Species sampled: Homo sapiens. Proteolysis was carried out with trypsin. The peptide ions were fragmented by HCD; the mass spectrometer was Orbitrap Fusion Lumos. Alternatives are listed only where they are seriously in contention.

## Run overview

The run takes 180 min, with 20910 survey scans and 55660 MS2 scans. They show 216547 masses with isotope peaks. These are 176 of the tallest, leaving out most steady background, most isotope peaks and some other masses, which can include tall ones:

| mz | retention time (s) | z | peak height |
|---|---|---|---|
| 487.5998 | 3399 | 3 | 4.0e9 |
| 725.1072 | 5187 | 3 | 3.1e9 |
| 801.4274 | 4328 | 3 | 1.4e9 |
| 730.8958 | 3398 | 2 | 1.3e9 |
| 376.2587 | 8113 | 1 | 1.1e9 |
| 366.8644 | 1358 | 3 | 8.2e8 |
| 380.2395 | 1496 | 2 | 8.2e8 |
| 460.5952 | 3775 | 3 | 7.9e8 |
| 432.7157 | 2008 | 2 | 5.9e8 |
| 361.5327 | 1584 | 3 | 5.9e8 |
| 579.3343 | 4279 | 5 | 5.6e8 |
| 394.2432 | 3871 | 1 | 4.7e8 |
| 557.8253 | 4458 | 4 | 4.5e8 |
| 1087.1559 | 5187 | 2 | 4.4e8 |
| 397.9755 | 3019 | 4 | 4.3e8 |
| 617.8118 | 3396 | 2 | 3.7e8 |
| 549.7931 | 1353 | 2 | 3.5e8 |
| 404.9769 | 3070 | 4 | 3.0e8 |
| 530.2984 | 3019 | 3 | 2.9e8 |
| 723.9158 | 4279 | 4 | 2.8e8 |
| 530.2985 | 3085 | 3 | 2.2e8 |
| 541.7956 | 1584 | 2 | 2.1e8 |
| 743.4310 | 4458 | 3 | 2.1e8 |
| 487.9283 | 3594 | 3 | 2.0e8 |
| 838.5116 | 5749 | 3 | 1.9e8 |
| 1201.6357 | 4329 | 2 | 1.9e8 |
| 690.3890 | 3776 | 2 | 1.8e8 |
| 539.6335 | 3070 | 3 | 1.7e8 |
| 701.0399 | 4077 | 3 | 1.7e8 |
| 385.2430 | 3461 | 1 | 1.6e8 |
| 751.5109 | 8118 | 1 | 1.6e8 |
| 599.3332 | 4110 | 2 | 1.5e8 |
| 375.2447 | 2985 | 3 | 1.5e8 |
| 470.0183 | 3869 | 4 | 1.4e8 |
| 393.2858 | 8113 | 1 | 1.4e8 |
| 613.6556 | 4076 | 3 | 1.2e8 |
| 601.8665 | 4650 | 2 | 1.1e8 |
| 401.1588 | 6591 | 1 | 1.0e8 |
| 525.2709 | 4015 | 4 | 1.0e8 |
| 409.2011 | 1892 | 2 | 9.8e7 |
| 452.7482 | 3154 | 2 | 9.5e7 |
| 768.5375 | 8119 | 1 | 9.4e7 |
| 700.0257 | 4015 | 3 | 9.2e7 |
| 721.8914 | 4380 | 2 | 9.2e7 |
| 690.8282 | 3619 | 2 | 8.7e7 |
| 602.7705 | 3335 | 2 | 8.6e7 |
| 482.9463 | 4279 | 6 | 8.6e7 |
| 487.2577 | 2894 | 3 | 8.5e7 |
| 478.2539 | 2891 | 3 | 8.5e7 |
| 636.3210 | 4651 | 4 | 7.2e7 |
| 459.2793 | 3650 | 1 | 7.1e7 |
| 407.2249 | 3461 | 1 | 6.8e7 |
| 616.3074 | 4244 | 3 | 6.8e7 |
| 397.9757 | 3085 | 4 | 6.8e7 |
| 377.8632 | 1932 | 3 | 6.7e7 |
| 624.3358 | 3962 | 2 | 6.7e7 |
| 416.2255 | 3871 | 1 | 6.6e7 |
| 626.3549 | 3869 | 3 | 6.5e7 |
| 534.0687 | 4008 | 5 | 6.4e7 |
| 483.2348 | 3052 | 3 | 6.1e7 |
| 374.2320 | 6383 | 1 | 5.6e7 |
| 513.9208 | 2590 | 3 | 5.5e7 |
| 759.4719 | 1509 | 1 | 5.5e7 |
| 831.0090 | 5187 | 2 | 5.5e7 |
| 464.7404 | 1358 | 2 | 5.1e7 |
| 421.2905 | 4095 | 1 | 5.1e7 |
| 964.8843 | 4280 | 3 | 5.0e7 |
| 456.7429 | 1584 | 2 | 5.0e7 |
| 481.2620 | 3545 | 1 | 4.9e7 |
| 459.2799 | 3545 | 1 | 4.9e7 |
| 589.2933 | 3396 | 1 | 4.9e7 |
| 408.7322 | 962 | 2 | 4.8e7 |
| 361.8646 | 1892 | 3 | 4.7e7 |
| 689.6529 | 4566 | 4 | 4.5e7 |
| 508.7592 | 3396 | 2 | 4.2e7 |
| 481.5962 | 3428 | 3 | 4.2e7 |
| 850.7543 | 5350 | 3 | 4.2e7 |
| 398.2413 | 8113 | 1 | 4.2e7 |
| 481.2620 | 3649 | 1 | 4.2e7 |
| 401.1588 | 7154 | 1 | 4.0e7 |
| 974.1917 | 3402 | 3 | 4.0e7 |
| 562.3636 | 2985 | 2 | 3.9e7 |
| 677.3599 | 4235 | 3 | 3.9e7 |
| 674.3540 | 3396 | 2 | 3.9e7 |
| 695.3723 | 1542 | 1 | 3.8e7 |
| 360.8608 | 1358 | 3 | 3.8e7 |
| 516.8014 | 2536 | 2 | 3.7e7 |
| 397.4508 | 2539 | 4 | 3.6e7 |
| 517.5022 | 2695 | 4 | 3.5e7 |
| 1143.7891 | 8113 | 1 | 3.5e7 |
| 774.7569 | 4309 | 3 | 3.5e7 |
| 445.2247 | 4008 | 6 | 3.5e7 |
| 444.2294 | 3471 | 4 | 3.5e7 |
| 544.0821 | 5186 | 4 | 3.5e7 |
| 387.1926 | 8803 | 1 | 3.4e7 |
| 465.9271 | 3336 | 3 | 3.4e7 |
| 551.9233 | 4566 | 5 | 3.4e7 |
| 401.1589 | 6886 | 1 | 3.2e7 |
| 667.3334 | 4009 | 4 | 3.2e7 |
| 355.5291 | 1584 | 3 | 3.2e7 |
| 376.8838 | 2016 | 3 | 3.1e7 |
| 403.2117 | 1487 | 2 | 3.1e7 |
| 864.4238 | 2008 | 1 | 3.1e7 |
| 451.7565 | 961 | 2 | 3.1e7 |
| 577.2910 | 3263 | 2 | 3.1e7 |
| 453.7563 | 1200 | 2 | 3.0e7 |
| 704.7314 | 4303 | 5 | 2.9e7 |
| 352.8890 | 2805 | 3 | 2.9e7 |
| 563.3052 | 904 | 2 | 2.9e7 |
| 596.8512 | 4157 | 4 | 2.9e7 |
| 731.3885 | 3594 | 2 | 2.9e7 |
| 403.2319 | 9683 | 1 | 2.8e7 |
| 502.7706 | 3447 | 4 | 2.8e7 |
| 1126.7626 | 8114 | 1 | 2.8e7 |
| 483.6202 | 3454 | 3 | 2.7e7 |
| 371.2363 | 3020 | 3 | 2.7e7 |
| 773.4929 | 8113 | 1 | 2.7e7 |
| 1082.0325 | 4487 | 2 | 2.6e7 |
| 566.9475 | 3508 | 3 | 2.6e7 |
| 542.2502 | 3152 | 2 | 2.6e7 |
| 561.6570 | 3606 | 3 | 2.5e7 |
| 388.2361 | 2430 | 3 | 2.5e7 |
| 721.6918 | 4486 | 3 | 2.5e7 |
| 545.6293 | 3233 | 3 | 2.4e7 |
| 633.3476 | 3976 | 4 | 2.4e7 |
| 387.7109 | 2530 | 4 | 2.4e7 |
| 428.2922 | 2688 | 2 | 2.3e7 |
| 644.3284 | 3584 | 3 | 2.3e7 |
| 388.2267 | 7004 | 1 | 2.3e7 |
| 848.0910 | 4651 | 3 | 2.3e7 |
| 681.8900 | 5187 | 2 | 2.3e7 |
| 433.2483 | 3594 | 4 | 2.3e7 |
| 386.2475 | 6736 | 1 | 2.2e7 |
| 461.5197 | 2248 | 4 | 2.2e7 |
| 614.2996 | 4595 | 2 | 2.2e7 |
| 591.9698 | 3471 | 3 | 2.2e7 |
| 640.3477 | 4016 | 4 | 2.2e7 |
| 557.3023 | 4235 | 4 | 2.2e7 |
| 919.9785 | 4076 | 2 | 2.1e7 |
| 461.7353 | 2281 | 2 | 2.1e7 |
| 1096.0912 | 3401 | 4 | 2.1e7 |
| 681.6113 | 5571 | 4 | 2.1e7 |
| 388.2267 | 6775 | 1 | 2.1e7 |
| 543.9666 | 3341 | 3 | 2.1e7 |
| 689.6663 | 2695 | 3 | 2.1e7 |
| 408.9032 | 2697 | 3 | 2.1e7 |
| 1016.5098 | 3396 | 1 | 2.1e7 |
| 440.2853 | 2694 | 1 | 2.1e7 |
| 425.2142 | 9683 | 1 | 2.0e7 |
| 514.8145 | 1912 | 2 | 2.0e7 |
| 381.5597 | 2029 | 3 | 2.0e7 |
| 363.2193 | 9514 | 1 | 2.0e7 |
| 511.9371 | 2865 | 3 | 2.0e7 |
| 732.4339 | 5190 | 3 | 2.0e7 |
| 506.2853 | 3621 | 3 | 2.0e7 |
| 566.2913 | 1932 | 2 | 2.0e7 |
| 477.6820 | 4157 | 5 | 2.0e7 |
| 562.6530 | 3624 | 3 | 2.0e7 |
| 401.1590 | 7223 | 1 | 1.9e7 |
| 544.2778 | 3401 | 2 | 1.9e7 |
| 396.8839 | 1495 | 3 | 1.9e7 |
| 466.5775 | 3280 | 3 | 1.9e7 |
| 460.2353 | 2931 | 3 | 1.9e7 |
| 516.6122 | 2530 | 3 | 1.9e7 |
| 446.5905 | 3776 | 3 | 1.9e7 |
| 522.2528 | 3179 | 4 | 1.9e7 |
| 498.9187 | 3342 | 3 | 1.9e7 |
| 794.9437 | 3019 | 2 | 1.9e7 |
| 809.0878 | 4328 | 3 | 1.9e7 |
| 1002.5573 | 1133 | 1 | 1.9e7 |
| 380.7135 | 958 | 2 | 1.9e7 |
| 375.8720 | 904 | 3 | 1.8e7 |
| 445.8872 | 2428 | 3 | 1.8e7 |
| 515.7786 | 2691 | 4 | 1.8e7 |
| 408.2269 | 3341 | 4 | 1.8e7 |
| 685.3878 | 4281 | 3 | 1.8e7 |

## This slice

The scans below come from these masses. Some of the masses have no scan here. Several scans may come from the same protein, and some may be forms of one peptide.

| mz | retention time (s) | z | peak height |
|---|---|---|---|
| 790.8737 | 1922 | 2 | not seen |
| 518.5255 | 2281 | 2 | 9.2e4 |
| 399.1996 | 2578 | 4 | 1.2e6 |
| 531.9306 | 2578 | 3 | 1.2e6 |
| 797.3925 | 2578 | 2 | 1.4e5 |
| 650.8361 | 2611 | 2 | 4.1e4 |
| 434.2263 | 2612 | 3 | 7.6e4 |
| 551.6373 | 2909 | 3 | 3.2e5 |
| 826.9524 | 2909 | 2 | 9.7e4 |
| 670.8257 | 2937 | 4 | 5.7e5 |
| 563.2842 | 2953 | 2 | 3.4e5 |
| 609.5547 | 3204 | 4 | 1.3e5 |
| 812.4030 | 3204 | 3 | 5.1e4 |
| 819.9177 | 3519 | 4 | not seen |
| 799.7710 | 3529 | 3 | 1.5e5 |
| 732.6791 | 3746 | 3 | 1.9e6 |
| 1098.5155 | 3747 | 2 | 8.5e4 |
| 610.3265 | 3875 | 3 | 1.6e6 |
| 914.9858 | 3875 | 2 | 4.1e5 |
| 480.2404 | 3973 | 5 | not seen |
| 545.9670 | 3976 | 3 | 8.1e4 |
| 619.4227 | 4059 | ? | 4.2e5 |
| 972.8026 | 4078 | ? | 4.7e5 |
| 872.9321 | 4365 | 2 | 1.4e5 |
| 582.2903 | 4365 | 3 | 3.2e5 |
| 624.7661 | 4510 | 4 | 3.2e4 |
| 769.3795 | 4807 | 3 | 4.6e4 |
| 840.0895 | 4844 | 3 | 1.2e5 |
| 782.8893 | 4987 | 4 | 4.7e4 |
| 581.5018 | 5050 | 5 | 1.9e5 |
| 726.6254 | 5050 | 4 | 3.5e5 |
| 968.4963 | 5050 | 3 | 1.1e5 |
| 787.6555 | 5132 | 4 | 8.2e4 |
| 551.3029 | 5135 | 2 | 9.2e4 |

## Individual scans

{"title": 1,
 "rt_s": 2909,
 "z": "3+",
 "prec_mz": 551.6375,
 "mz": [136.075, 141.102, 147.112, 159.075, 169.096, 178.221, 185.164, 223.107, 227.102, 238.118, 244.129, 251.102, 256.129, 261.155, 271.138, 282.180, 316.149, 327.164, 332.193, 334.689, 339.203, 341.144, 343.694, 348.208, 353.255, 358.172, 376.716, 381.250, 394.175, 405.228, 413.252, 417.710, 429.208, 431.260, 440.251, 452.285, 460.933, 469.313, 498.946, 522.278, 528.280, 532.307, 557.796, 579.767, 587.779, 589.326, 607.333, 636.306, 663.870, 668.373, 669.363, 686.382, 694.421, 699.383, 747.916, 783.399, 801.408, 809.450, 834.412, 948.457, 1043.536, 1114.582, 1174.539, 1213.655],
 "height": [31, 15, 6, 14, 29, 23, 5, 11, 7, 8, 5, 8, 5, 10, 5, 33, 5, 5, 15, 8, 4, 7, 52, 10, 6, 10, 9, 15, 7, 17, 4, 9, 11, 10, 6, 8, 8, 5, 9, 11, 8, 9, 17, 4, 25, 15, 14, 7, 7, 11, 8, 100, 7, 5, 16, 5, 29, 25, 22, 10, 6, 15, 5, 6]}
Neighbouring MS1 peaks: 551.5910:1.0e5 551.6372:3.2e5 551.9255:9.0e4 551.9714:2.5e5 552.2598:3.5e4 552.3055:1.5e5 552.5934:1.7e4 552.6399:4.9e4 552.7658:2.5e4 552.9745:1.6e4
Best hit: ASPALVAK[GG]DPGTVANK (prob. 99%)
What each peak is: 147.11 (y1), 261.16 (y2), 332.19 (y3), 431.26 (y4), 532.31 (y5), 589.33 (y6), 686.38 (y7), 343.69 (y7^2), 801.41 (y8), 1043.54 (y9), 522.28 (y9^2), 1114.58 (y10), 557.80 (y10^2), 1213.66 (y11), 607.33 (y11^2), 663.87 (y12^2), 699.38 (y13^2), 747.92 (y14^2), 498.95 (y14^3), 159.08 (b2), 256.13 (b3), 327.16 (b4), 440.25 (b5), 244.13 (y2-17), 413.25 (y4-18), 668.37 (y7-18), 669.36 (y7-17), 334.69 (y7-18^2), 783.40 (y8-18), 238.12 (b3-18), 141.10 (int. PA-28), 169.10 (int. PA), 282.18 (int. PAL), 358.17 (int. K[GG]D), 381.25 (int. PALV), 429.21 (int. AK[GG]D), 452.29 (int. PALVA), 694.42 (int. PALVAK[GG])

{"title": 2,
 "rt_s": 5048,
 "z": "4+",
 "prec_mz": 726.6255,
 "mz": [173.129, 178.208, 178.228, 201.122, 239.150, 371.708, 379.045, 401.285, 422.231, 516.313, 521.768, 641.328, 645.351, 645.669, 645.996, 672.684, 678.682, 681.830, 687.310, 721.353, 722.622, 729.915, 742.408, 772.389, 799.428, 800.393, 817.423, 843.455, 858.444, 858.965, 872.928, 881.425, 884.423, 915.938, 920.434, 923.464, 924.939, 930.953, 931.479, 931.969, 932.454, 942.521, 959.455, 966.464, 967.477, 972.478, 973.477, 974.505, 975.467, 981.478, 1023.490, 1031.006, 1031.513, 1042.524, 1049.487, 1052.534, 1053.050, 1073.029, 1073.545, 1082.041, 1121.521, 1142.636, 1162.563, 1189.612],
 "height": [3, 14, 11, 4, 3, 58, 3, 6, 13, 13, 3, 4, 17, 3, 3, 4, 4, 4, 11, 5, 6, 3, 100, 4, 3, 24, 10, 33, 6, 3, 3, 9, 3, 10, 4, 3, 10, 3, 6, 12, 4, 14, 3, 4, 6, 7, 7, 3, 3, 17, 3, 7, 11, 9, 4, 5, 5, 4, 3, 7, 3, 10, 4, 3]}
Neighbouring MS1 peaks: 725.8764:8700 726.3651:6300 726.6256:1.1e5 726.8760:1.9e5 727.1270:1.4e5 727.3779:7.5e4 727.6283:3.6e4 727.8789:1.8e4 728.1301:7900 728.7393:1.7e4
Best hit: KQDEWIK[GG]FDDDKVSIVTPEDILR (prob. 99%)
What each peak is: 401.29 (y3), 516.31 (y4), 645.35 (y5), 742.41 (y6), 371.71 (y6^2), 843.46 (y7), 422.23 (y7^2), 942.52 (y8), 1142.64 (y10), 931.48 (y16^2), 1052.53 (y17^2), 687.31 (b5), 800.39 (b6), 1042.52 (b7), 521.77 (b7^2), 1189.61 (b8), 881.43 (b13^2), 924.94 (b14^2), 981.48 (b15^2), 1031.01 (b16^2), 721.35 (b17^3), 239.15 (b2-18), 915.94 (b14-18^2), 972.48 (b15-18^2), 1073.03 (b17-17^2), 173.13 (int. SI-28), 201.12 (int. SI), 1031.51 (b16^2+i)

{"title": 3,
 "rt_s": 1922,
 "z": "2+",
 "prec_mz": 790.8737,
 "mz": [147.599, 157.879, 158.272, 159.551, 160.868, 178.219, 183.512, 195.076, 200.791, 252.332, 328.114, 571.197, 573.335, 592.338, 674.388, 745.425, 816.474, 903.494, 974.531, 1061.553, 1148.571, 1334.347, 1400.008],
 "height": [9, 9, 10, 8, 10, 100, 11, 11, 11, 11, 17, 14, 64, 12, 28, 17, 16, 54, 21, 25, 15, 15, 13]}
Best hit: ETDSSSASAATPSK[GG]K (prob. 85%); or ETDSSSASAATPSKK[GG] (prob. 15%)
What each peak is, taking the likeliest candidate: 573.34 (y4), 674.39 (y5), 745.43 (y6), 903.49 (y8), 974.53 (y9), 1061.55 (y10), 328.11 (b3-18)

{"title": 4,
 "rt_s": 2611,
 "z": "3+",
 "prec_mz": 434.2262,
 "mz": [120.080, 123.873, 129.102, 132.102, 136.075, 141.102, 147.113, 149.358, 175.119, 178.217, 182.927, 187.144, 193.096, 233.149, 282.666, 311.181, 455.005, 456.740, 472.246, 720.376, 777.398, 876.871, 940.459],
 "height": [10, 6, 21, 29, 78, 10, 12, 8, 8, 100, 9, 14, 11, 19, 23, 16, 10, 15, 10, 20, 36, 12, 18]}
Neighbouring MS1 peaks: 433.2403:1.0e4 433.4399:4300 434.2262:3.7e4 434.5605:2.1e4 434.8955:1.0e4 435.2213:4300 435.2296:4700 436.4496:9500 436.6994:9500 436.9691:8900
Best hit: RK[GG]SYAGYQTL (prob. 99%)
What each peak is: 132.10 (y1), 233.15 (y2), 720.38 (b5), 777.40 (b6), 940.46 (b7), 136.08 (imm(Y))

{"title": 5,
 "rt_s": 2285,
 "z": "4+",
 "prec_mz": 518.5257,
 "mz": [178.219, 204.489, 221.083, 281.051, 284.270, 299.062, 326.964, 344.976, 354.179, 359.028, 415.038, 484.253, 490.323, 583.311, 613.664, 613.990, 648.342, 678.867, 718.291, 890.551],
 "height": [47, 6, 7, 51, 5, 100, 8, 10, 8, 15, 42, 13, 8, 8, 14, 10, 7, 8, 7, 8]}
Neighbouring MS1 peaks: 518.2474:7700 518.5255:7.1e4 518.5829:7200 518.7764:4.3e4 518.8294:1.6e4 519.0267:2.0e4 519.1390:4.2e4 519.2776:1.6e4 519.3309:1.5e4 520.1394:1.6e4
Best hit: unknown

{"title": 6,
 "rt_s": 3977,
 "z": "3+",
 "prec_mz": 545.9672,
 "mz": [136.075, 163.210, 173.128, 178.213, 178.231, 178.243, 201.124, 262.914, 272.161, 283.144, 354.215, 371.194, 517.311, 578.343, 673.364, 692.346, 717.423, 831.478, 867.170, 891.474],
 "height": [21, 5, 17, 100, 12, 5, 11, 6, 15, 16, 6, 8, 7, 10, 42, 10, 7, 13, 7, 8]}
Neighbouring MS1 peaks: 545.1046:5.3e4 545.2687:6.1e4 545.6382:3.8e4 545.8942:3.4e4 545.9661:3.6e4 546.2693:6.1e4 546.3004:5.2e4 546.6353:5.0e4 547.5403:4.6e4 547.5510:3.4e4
Best hit: YFGPNLLNTVK[GG]QK (prob. 80%); or YFGPNLLNTVKQK[GG] (prob. 5%)
What each peak is, taking the likeliest candidate: 517.31 (y3), 717.42 (y5), 831.48 (y6), 692.35 (b6), 283.14 (a2), 136.08 (imm(Y))

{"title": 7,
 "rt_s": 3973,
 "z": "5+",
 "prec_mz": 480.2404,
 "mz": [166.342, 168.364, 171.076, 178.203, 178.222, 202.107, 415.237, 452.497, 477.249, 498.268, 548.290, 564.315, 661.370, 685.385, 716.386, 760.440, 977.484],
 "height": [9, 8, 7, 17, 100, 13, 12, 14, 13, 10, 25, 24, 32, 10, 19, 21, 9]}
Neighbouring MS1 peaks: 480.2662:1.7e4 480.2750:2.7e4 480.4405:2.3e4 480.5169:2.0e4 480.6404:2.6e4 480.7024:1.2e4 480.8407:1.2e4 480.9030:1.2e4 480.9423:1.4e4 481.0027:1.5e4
Best hit: unknown

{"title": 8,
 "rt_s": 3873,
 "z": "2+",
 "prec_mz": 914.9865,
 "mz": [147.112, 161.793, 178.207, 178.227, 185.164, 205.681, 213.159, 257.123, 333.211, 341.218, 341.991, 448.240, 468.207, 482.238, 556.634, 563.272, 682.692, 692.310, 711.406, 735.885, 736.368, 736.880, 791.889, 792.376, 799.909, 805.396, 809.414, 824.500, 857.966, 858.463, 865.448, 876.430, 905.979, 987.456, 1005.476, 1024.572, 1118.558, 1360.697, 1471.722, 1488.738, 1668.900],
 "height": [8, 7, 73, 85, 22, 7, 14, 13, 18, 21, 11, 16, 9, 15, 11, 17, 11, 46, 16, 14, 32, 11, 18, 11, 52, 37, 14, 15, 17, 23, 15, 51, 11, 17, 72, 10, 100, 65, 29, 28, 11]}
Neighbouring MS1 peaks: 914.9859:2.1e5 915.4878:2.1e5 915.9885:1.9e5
Best hit: VLQQK[GG]LEAIEDDSVK (prob. 99%)
What each peak is: 147.11 (y1), 333.21 (y3), 448.24 (y4), 563.27 (y5), 692.31 (y6), 805.40 (y7), 876.43 (y8), 1005.48 (y9), 1118.56 (y10), 1360.70 (y11), 1488.74 (y12), 865.45 (y14^2), 213.16 (b2), 341.22 (b3), 711.41 (b5), 824.50 (b6), 1024.57 (b8), 987.46 (y9-18), 1471.72 (y12-17), 735.89 (y12-18^2), 736.37 (y12-17^2), 799.91 (y13-18^2), 185.16 (a2), 905.98 (p-18^2), 257.12 (int. QQ)

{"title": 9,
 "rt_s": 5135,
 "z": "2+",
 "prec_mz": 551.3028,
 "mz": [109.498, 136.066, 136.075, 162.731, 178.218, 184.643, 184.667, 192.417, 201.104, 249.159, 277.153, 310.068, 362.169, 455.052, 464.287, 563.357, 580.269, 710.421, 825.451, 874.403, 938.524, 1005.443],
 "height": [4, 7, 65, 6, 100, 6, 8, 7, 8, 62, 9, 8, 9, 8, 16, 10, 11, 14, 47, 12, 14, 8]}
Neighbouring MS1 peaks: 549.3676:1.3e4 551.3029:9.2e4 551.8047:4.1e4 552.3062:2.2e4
Best hit: YLDFVFAVK (prob. 99%)
What each peak is: 464.29 (y4), 563.36 (y5), 710.42 (y6), 825.45 (y7), 938.52 (y8), 277.15 (b2), 249.16 (a2), 362.17 (int. DFV), 136.08 (imm(Y))

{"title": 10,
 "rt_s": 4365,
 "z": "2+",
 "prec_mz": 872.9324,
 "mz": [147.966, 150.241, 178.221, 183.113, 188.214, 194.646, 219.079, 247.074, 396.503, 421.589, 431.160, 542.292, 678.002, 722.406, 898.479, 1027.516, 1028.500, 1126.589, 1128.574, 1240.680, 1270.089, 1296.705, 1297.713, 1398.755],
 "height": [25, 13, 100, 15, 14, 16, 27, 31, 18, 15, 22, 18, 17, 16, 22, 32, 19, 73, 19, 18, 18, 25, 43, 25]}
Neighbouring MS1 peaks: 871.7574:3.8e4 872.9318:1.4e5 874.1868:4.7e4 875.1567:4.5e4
Best hit: DMTTGIVENK[GG]FTFK (prob. 90%)
What each peak is: 542.29 (y4), 898.48 (y6), 1027.52 (y7), 1126.59 (y8), 1296.71 (y10), 247.07 (b2), 431.16 (b4-18), 219.08 (a2)

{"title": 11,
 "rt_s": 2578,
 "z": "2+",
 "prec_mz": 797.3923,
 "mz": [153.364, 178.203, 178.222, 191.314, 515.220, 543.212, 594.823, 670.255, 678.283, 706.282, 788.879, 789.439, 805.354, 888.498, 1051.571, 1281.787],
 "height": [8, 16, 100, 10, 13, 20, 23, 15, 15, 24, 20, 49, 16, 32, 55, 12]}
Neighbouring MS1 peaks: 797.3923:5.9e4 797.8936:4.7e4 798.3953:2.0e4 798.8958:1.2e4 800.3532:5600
Best hit: SSSSGHYVSWVK[GG]R (prob. 90%)
What each peak is: 789.44 (y5), 888.50 (y6), 1051.57 (y7), 594.82 (y8^2), 543.21 (b6), 706.28 (b7), 805.35 (b8), 515.22 (a6), 678.28 (a7), 788.88 (p-17^2)

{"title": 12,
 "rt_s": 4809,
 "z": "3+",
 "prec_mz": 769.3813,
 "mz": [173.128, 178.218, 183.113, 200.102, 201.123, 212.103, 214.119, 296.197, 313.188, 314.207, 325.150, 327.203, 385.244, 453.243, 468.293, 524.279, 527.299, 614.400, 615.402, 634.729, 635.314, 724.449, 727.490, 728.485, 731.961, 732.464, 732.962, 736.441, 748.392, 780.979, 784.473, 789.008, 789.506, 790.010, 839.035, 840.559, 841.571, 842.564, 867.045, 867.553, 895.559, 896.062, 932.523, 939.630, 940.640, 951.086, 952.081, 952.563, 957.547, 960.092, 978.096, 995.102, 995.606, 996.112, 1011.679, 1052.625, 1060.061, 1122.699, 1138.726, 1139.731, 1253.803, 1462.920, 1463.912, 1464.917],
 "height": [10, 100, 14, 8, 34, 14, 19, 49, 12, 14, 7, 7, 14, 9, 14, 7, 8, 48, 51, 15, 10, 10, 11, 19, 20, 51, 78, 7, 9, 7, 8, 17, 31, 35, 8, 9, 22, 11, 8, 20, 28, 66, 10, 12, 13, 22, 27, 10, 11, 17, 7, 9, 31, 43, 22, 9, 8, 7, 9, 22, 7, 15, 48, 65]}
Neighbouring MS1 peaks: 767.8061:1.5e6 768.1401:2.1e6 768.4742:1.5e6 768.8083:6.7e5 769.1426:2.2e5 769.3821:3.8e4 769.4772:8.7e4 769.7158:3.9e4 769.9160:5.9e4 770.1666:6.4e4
Best hit: SEMEVQDAELK[GG]ALLQSSASR (prob. 60%)
What each peak is: 635.31 (y6), 748.39 (y7), 932.52 (y9)

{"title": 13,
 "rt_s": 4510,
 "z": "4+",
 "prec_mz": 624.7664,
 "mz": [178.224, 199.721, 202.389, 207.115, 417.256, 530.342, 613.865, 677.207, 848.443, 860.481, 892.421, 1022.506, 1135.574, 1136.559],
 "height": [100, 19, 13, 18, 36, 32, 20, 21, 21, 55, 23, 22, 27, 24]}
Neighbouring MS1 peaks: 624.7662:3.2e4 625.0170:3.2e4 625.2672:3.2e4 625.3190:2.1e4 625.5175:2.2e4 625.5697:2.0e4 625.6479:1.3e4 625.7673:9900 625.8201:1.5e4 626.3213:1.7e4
Best hit: SPC[Carbamidomethyl]GDC[Carbamidomethyl]EGFDVHIMDDMIK[GG]R (prob. 60%)
What each peak is: 417.26 (y2), 530.34 (y3), 1135.57 (y8), 677.21 (b6)

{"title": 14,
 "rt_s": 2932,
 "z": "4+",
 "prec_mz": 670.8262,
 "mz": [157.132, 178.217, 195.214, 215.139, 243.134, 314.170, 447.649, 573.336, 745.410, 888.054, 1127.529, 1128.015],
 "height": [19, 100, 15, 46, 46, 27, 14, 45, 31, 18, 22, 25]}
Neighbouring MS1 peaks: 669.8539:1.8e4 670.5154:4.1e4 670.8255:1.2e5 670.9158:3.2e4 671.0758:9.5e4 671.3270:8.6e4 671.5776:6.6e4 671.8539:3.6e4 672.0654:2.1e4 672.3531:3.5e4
Best hit: LEAIEDDSVKETDSSSASAATPSK[GG]K (prob. 55%)
What each peak is: 573.34 (y4), 745.41 (y6), 1127.53 (y21^2), 243.13 (b2), 314.17 (b3), 215.14 (a2)

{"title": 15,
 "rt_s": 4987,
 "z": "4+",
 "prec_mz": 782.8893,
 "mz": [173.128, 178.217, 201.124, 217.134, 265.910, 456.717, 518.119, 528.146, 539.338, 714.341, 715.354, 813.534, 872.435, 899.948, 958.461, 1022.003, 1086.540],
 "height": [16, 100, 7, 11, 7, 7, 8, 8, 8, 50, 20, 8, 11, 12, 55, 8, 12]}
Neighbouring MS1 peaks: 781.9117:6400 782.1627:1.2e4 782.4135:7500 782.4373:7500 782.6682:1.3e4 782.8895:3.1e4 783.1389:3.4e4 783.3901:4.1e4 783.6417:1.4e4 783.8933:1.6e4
Best hit: SINK[GG]LDSPDPFKLNDPFQPFPGNDSPK (prob. 45%); or SINKLDSPDPFK[GG]LNDPFQPFPGNDSPK (prob. 15%)
What each peak is, taking the likeliest candidate: 714.34 (y7), 958.46 (y9), 1086.54 (y10), 201.12 (b2), 872.44 (b7), 899.95 (b15^2), 1022.00 (b17^2), 173.13 (a2)

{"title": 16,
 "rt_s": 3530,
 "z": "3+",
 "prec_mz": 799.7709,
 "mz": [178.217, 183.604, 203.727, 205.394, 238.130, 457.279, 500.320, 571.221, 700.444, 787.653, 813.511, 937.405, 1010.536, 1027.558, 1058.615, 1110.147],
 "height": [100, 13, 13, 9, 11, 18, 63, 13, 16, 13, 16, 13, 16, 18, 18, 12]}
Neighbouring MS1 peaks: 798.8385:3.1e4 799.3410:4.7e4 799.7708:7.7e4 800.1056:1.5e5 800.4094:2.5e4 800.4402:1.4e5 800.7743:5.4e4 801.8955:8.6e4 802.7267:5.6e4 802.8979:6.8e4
Best hit: TK[GG]LLNGPGDVETGTSITVPQKK (prob. 90%)
What each peak is: 500.32 (y4), 700.44 (y6), 813.51 (y7), 1058.62 (y10), 1027.56 (y20^2), 457.28 (b3), 1010.54 (b9)

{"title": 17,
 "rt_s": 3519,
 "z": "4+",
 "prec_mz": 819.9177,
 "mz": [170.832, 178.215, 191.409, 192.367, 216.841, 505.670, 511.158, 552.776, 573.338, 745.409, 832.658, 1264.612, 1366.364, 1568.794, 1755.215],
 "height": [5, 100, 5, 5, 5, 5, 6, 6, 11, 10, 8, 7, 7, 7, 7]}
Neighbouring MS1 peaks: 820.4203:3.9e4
Best hit: VLQQKLEAIEDDSVKETDSSSASAATPSK[GG]K (prob. 50%)
What each peak is: 573.34 (y4), 745.41 (y6), 1568.79 (b14)

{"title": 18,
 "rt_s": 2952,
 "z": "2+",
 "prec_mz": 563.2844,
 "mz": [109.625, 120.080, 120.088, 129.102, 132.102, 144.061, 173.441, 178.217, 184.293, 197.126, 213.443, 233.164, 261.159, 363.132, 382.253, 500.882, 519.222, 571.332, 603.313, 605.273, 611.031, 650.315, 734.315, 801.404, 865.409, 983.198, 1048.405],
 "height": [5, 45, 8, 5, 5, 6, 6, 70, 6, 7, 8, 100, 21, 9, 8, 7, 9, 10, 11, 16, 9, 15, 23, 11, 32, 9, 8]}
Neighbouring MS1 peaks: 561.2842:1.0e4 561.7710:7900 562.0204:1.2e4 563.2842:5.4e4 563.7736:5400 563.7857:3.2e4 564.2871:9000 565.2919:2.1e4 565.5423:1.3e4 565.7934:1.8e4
Best hit: FISQM[Oxidation]K[GG]EI (prob. 99%)
What each peak is: 132.10 (y1), 650.32 (y4), 261.16 (b2), 865.41 (b6), 605.27 (b5-18), 233.16 (a2), 363.13 (int. SQM[Oxidation]), 519.22 (int. M[Oxidation]K[GG]E), 120.08 (imm(F))

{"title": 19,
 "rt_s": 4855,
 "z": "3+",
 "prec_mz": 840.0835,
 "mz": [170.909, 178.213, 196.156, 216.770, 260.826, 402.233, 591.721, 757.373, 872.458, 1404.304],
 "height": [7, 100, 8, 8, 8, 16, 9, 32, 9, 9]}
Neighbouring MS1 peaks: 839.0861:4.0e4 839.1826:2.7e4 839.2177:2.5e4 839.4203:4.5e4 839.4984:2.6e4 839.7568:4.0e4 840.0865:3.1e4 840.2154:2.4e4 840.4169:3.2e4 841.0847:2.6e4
Best hit: IK[GG]NGMTLLMMGSADALPEEPSAK (prob. 60%)
What each peak is: 402.23 (y4), 757.37 (y7), 872.46 (b7)

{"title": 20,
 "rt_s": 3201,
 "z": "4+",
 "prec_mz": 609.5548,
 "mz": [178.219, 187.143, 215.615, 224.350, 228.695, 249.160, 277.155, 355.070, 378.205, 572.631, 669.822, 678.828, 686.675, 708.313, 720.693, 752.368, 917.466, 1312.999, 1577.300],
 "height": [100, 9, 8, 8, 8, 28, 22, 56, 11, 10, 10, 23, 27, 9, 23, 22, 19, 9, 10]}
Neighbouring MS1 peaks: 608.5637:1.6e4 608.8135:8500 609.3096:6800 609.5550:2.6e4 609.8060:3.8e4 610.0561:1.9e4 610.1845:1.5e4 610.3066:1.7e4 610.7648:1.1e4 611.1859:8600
Best hit: YLTPK[GG]SQFGSASHSEAVQEVR (prob. 90%)
What each peak is: 917.47 (y8), 678.83 (y13^2), 752.37 (y14^2), 686.68 (y18^3), 277.16 (b2), 378.21 (b3), 669.82 (y13-18^2), 249.16 (a2)

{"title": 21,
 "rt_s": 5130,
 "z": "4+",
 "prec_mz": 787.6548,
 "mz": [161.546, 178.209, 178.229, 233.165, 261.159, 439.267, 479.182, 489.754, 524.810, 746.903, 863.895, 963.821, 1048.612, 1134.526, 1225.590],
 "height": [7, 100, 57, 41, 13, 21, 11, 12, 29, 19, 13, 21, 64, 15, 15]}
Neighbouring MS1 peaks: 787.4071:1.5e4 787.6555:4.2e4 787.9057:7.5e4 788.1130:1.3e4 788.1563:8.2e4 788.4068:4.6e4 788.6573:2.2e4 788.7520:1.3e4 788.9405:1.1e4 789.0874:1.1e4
Best hit: FIPVK[GG]PC[Carbamidomethyl]FYQNFSDEIPVEHQVLVK (prob. 60%)
What each peak is: 1048.61 (y9), 524.81 (y9^2), 746.90 (y13^2), 261.16 (b2), 439.27 (b4-18), 233.17 (a2)

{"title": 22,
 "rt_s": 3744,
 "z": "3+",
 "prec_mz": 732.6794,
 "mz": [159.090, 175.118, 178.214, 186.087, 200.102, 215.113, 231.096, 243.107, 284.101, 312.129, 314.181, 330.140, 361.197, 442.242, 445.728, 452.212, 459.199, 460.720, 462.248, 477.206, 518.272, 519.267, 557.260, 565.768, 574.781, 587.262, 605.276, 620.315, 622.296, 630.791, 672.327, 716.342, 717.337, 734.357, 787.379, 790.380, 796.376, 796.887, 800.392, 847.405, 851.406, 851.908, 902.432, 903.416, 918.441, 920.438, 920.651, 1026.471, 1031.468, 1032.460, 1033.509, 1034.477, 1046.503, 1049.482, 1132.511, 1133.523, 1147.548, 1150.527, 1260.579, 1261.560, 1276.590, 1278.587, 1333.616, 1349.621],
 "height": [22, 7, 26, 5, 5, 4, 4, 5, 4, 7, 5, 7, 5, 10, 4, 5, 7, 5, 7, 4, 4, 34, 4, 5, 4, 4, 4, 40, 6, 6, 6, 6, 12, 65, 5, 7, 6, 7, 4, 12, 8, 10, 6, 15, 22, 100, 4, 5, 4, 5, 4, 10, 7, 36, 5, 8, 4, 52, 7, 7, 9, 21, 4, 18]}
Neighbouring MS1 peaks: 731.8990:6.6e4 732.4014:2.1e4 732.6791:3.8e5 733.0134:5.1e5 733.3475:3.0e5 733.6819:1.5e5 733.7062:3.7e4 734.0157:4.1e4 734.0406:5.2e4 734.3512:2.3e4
Best hit: GAGGSFQK[GG]AQTEWNTGTWR (prob. 99%)
What each peak is: 175.12 (y1), 361.20 (y2), 462.25 (y3), 519.27 (y4), 620.32 (y5), 734.36 (y6), 920.44 (y7), 460.72 (y7^2), 1049.48 (y8), 1150.53 (y9), 1278.59 (y10), 1349.62 (y11), 796.38 (y12^2), 1034.48 (y17^2), 186.09 (b3), 243.11 (b4), 330.14 (b5), 477.21 (b6), 847.41 (b8), 918.44 (b9), 1046.50 (b10), 1147.55 (b11), 1276.59 (b12), 716.34 (y6-18), 717.34 (y6-17), 902.43 (y7-18), 903.42 (y7-17), 452.21 (y7-17^2), 1031.47 (y8-18), 1032.46 (y8-17), 1132.51 (y9-18), 1260.58 (y10-18), 1261.56 (y10-17), 630.79 (y10-18^2), 787.38 (y12-18^2), 851.41 (y13-18^2), 851.91 (y13-17^2), 312.13 (b5-18), 459.20 (b6-18), 587.26 (b7-18), 565.77 (b11-17^2), 215.11 (a4), 200.10 (int. AQ), 231.10 (int. TE), 314.18 (int. K[GG]A), 442.24 (int. QK[GG]A), 518.27 (int. FQK[GG]), 159.09 (imm(W))

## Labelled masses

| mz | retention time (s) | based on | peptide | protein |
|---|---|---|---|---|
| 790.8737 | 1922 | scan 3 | ETDSSSASAATPSK[GG]K (site uncertain) | USP14 |
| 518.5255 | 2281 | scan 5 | unknown | - |
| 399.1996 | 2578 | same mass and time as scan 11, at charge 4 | SSSSGHYVSWVK[GG]R | USP14 |
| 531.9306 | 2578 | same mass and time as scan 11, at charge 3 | SSSSGHYVSWVK[GG]R | USP14 |
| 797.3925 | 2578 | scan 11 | SSSSGHYVSWVK[GG]R | USP14 |
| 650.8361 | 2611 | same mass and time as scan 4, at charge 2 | RK[GG]SYAGYQTL | LAMP2 |
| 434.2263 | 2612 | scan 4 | RK[GG]SYAGYQTL | LAMP2 |
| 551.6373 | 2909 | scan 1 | ASPALVAK[GG]DPGTVANK | STAM |
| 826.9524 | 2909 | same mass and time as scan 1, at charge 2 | ASPALVAK[GG]DPGTVANK | STAM |
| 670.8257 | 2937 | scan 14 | LEAIEDDSVKETDSSSASAATPSK[GG]K (uncertain) | USP14, if the peptide is right |
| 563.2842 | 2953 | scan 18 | FISQM[Oxidation]K[GG]EI | ZMYM1 |
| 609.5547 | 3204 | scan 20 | YLTPK[GG]SQFGSASHSEAVQEVR | RNF168 |
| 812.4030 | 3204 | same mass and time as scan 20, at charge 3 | YLTPK[GG]SQFGSASHSEAVQEVR | RNF168 |
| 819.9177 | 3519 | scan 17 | VLQQKLEAIEDDSVKETDSSSASAATPSK[GG]K (only a guess) | USP14, if the peptide is right |
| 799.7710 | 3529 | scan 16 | TK[GG]LLNGPGDVETGTSITVPQKK | TMEM165 |
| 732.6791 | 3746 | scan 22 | GAGGSFQK[GG]AQTEWNTGTWR | SCAMP4 |
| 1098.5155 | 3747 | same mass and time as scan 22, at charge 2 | GAGGSFQK[GG]AQTEWNTGTWR | SCAMP4 |
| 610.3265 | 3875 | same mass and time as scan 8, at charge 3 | VLQQK[GG]LEAIEDDSVK | USP14 |
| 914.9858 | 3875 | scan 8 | VLQQK[GG]LEAIEDDSVK | USP14 |
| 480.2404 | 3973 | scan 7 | unknown | - |
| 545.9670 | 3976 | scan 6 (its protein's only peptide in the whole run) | YFGPNLLNTVK[GG]QK (site uncertain) | POLR2G (rests on one peptide) |
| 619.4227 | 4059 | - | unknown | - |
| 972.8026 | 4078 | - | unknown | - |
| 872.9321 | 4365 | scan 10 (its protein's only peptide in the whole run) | DMTTGIVENK[GG]FTFK | GNAZ (rests on one peptide) |
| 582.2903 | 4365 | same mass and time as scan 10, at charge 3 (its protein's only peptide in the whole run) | DMTTGIVENK[GG]FTFK | GNAZ (rests on one peptide) |
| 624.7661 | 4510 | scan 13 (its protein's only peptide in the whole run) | SPC[Carbamidomethyl]GDC[Carbamidomethyl]EGFDVHIMDDMIK[GG]R (uncertain) | PRMT7, if the peptide is right (rests on one peptide) |
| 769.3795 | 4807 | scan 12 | SEMEVQDAELK[GG]ALLQSSASR (uncertain) | PA2G4, if the peptide is right |
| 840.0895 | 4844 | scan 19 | IK[GG]NGMTLLMMGSADALPEEPSAK (uncertain) | USP14, if the peptide is right |
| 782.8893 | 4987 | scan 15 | SINK[GG]LDSPDPFKLNDPFQPFPGNDSPK (only a guess) | EPS15, if the peptide is right |
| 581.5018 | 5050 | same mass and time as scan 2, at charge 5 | KQDEWIK[GG]FDDDKVSIVTPEDILR | USP14 |
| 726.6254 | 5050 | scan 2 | KQDEWIK[GG]FDDDKVSIVTPEDILR | USP14 |
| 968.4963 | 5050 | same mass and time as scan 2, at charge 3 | KQDEWIK[GG]FDDDKVSIVTPEDILR | USP14 |
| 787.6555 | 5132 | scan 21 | FIPVK[GG]PC[Carbamidomethyl]FYQNFSDEIPVEHQVLVK (uncertain) | SCAMP4, if the peptide is right |
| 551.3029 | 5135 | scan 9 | YLDFVFAVK | LAMP2 (or a close relative) |

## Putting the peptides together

- Scans 2, 3, 8 and 11: 4 peptides of Ubiquitin carboxyl-terminal hydrolase 14 (USP14, P54578). These scans cover residues 210-239 and 430-465 of its 494 residues. Scans 14, 17 and 19 may belong here too.
- Scans 4 and 9: 2 peptides of Isoform LAMP-2B of Lysosome-associated membrane glycoprotein 2 (LAMP2, P13473-2). These scans cover residues 281-289 and 401-410 of its 410 residues. 1 of the peptides could also come from a close relative.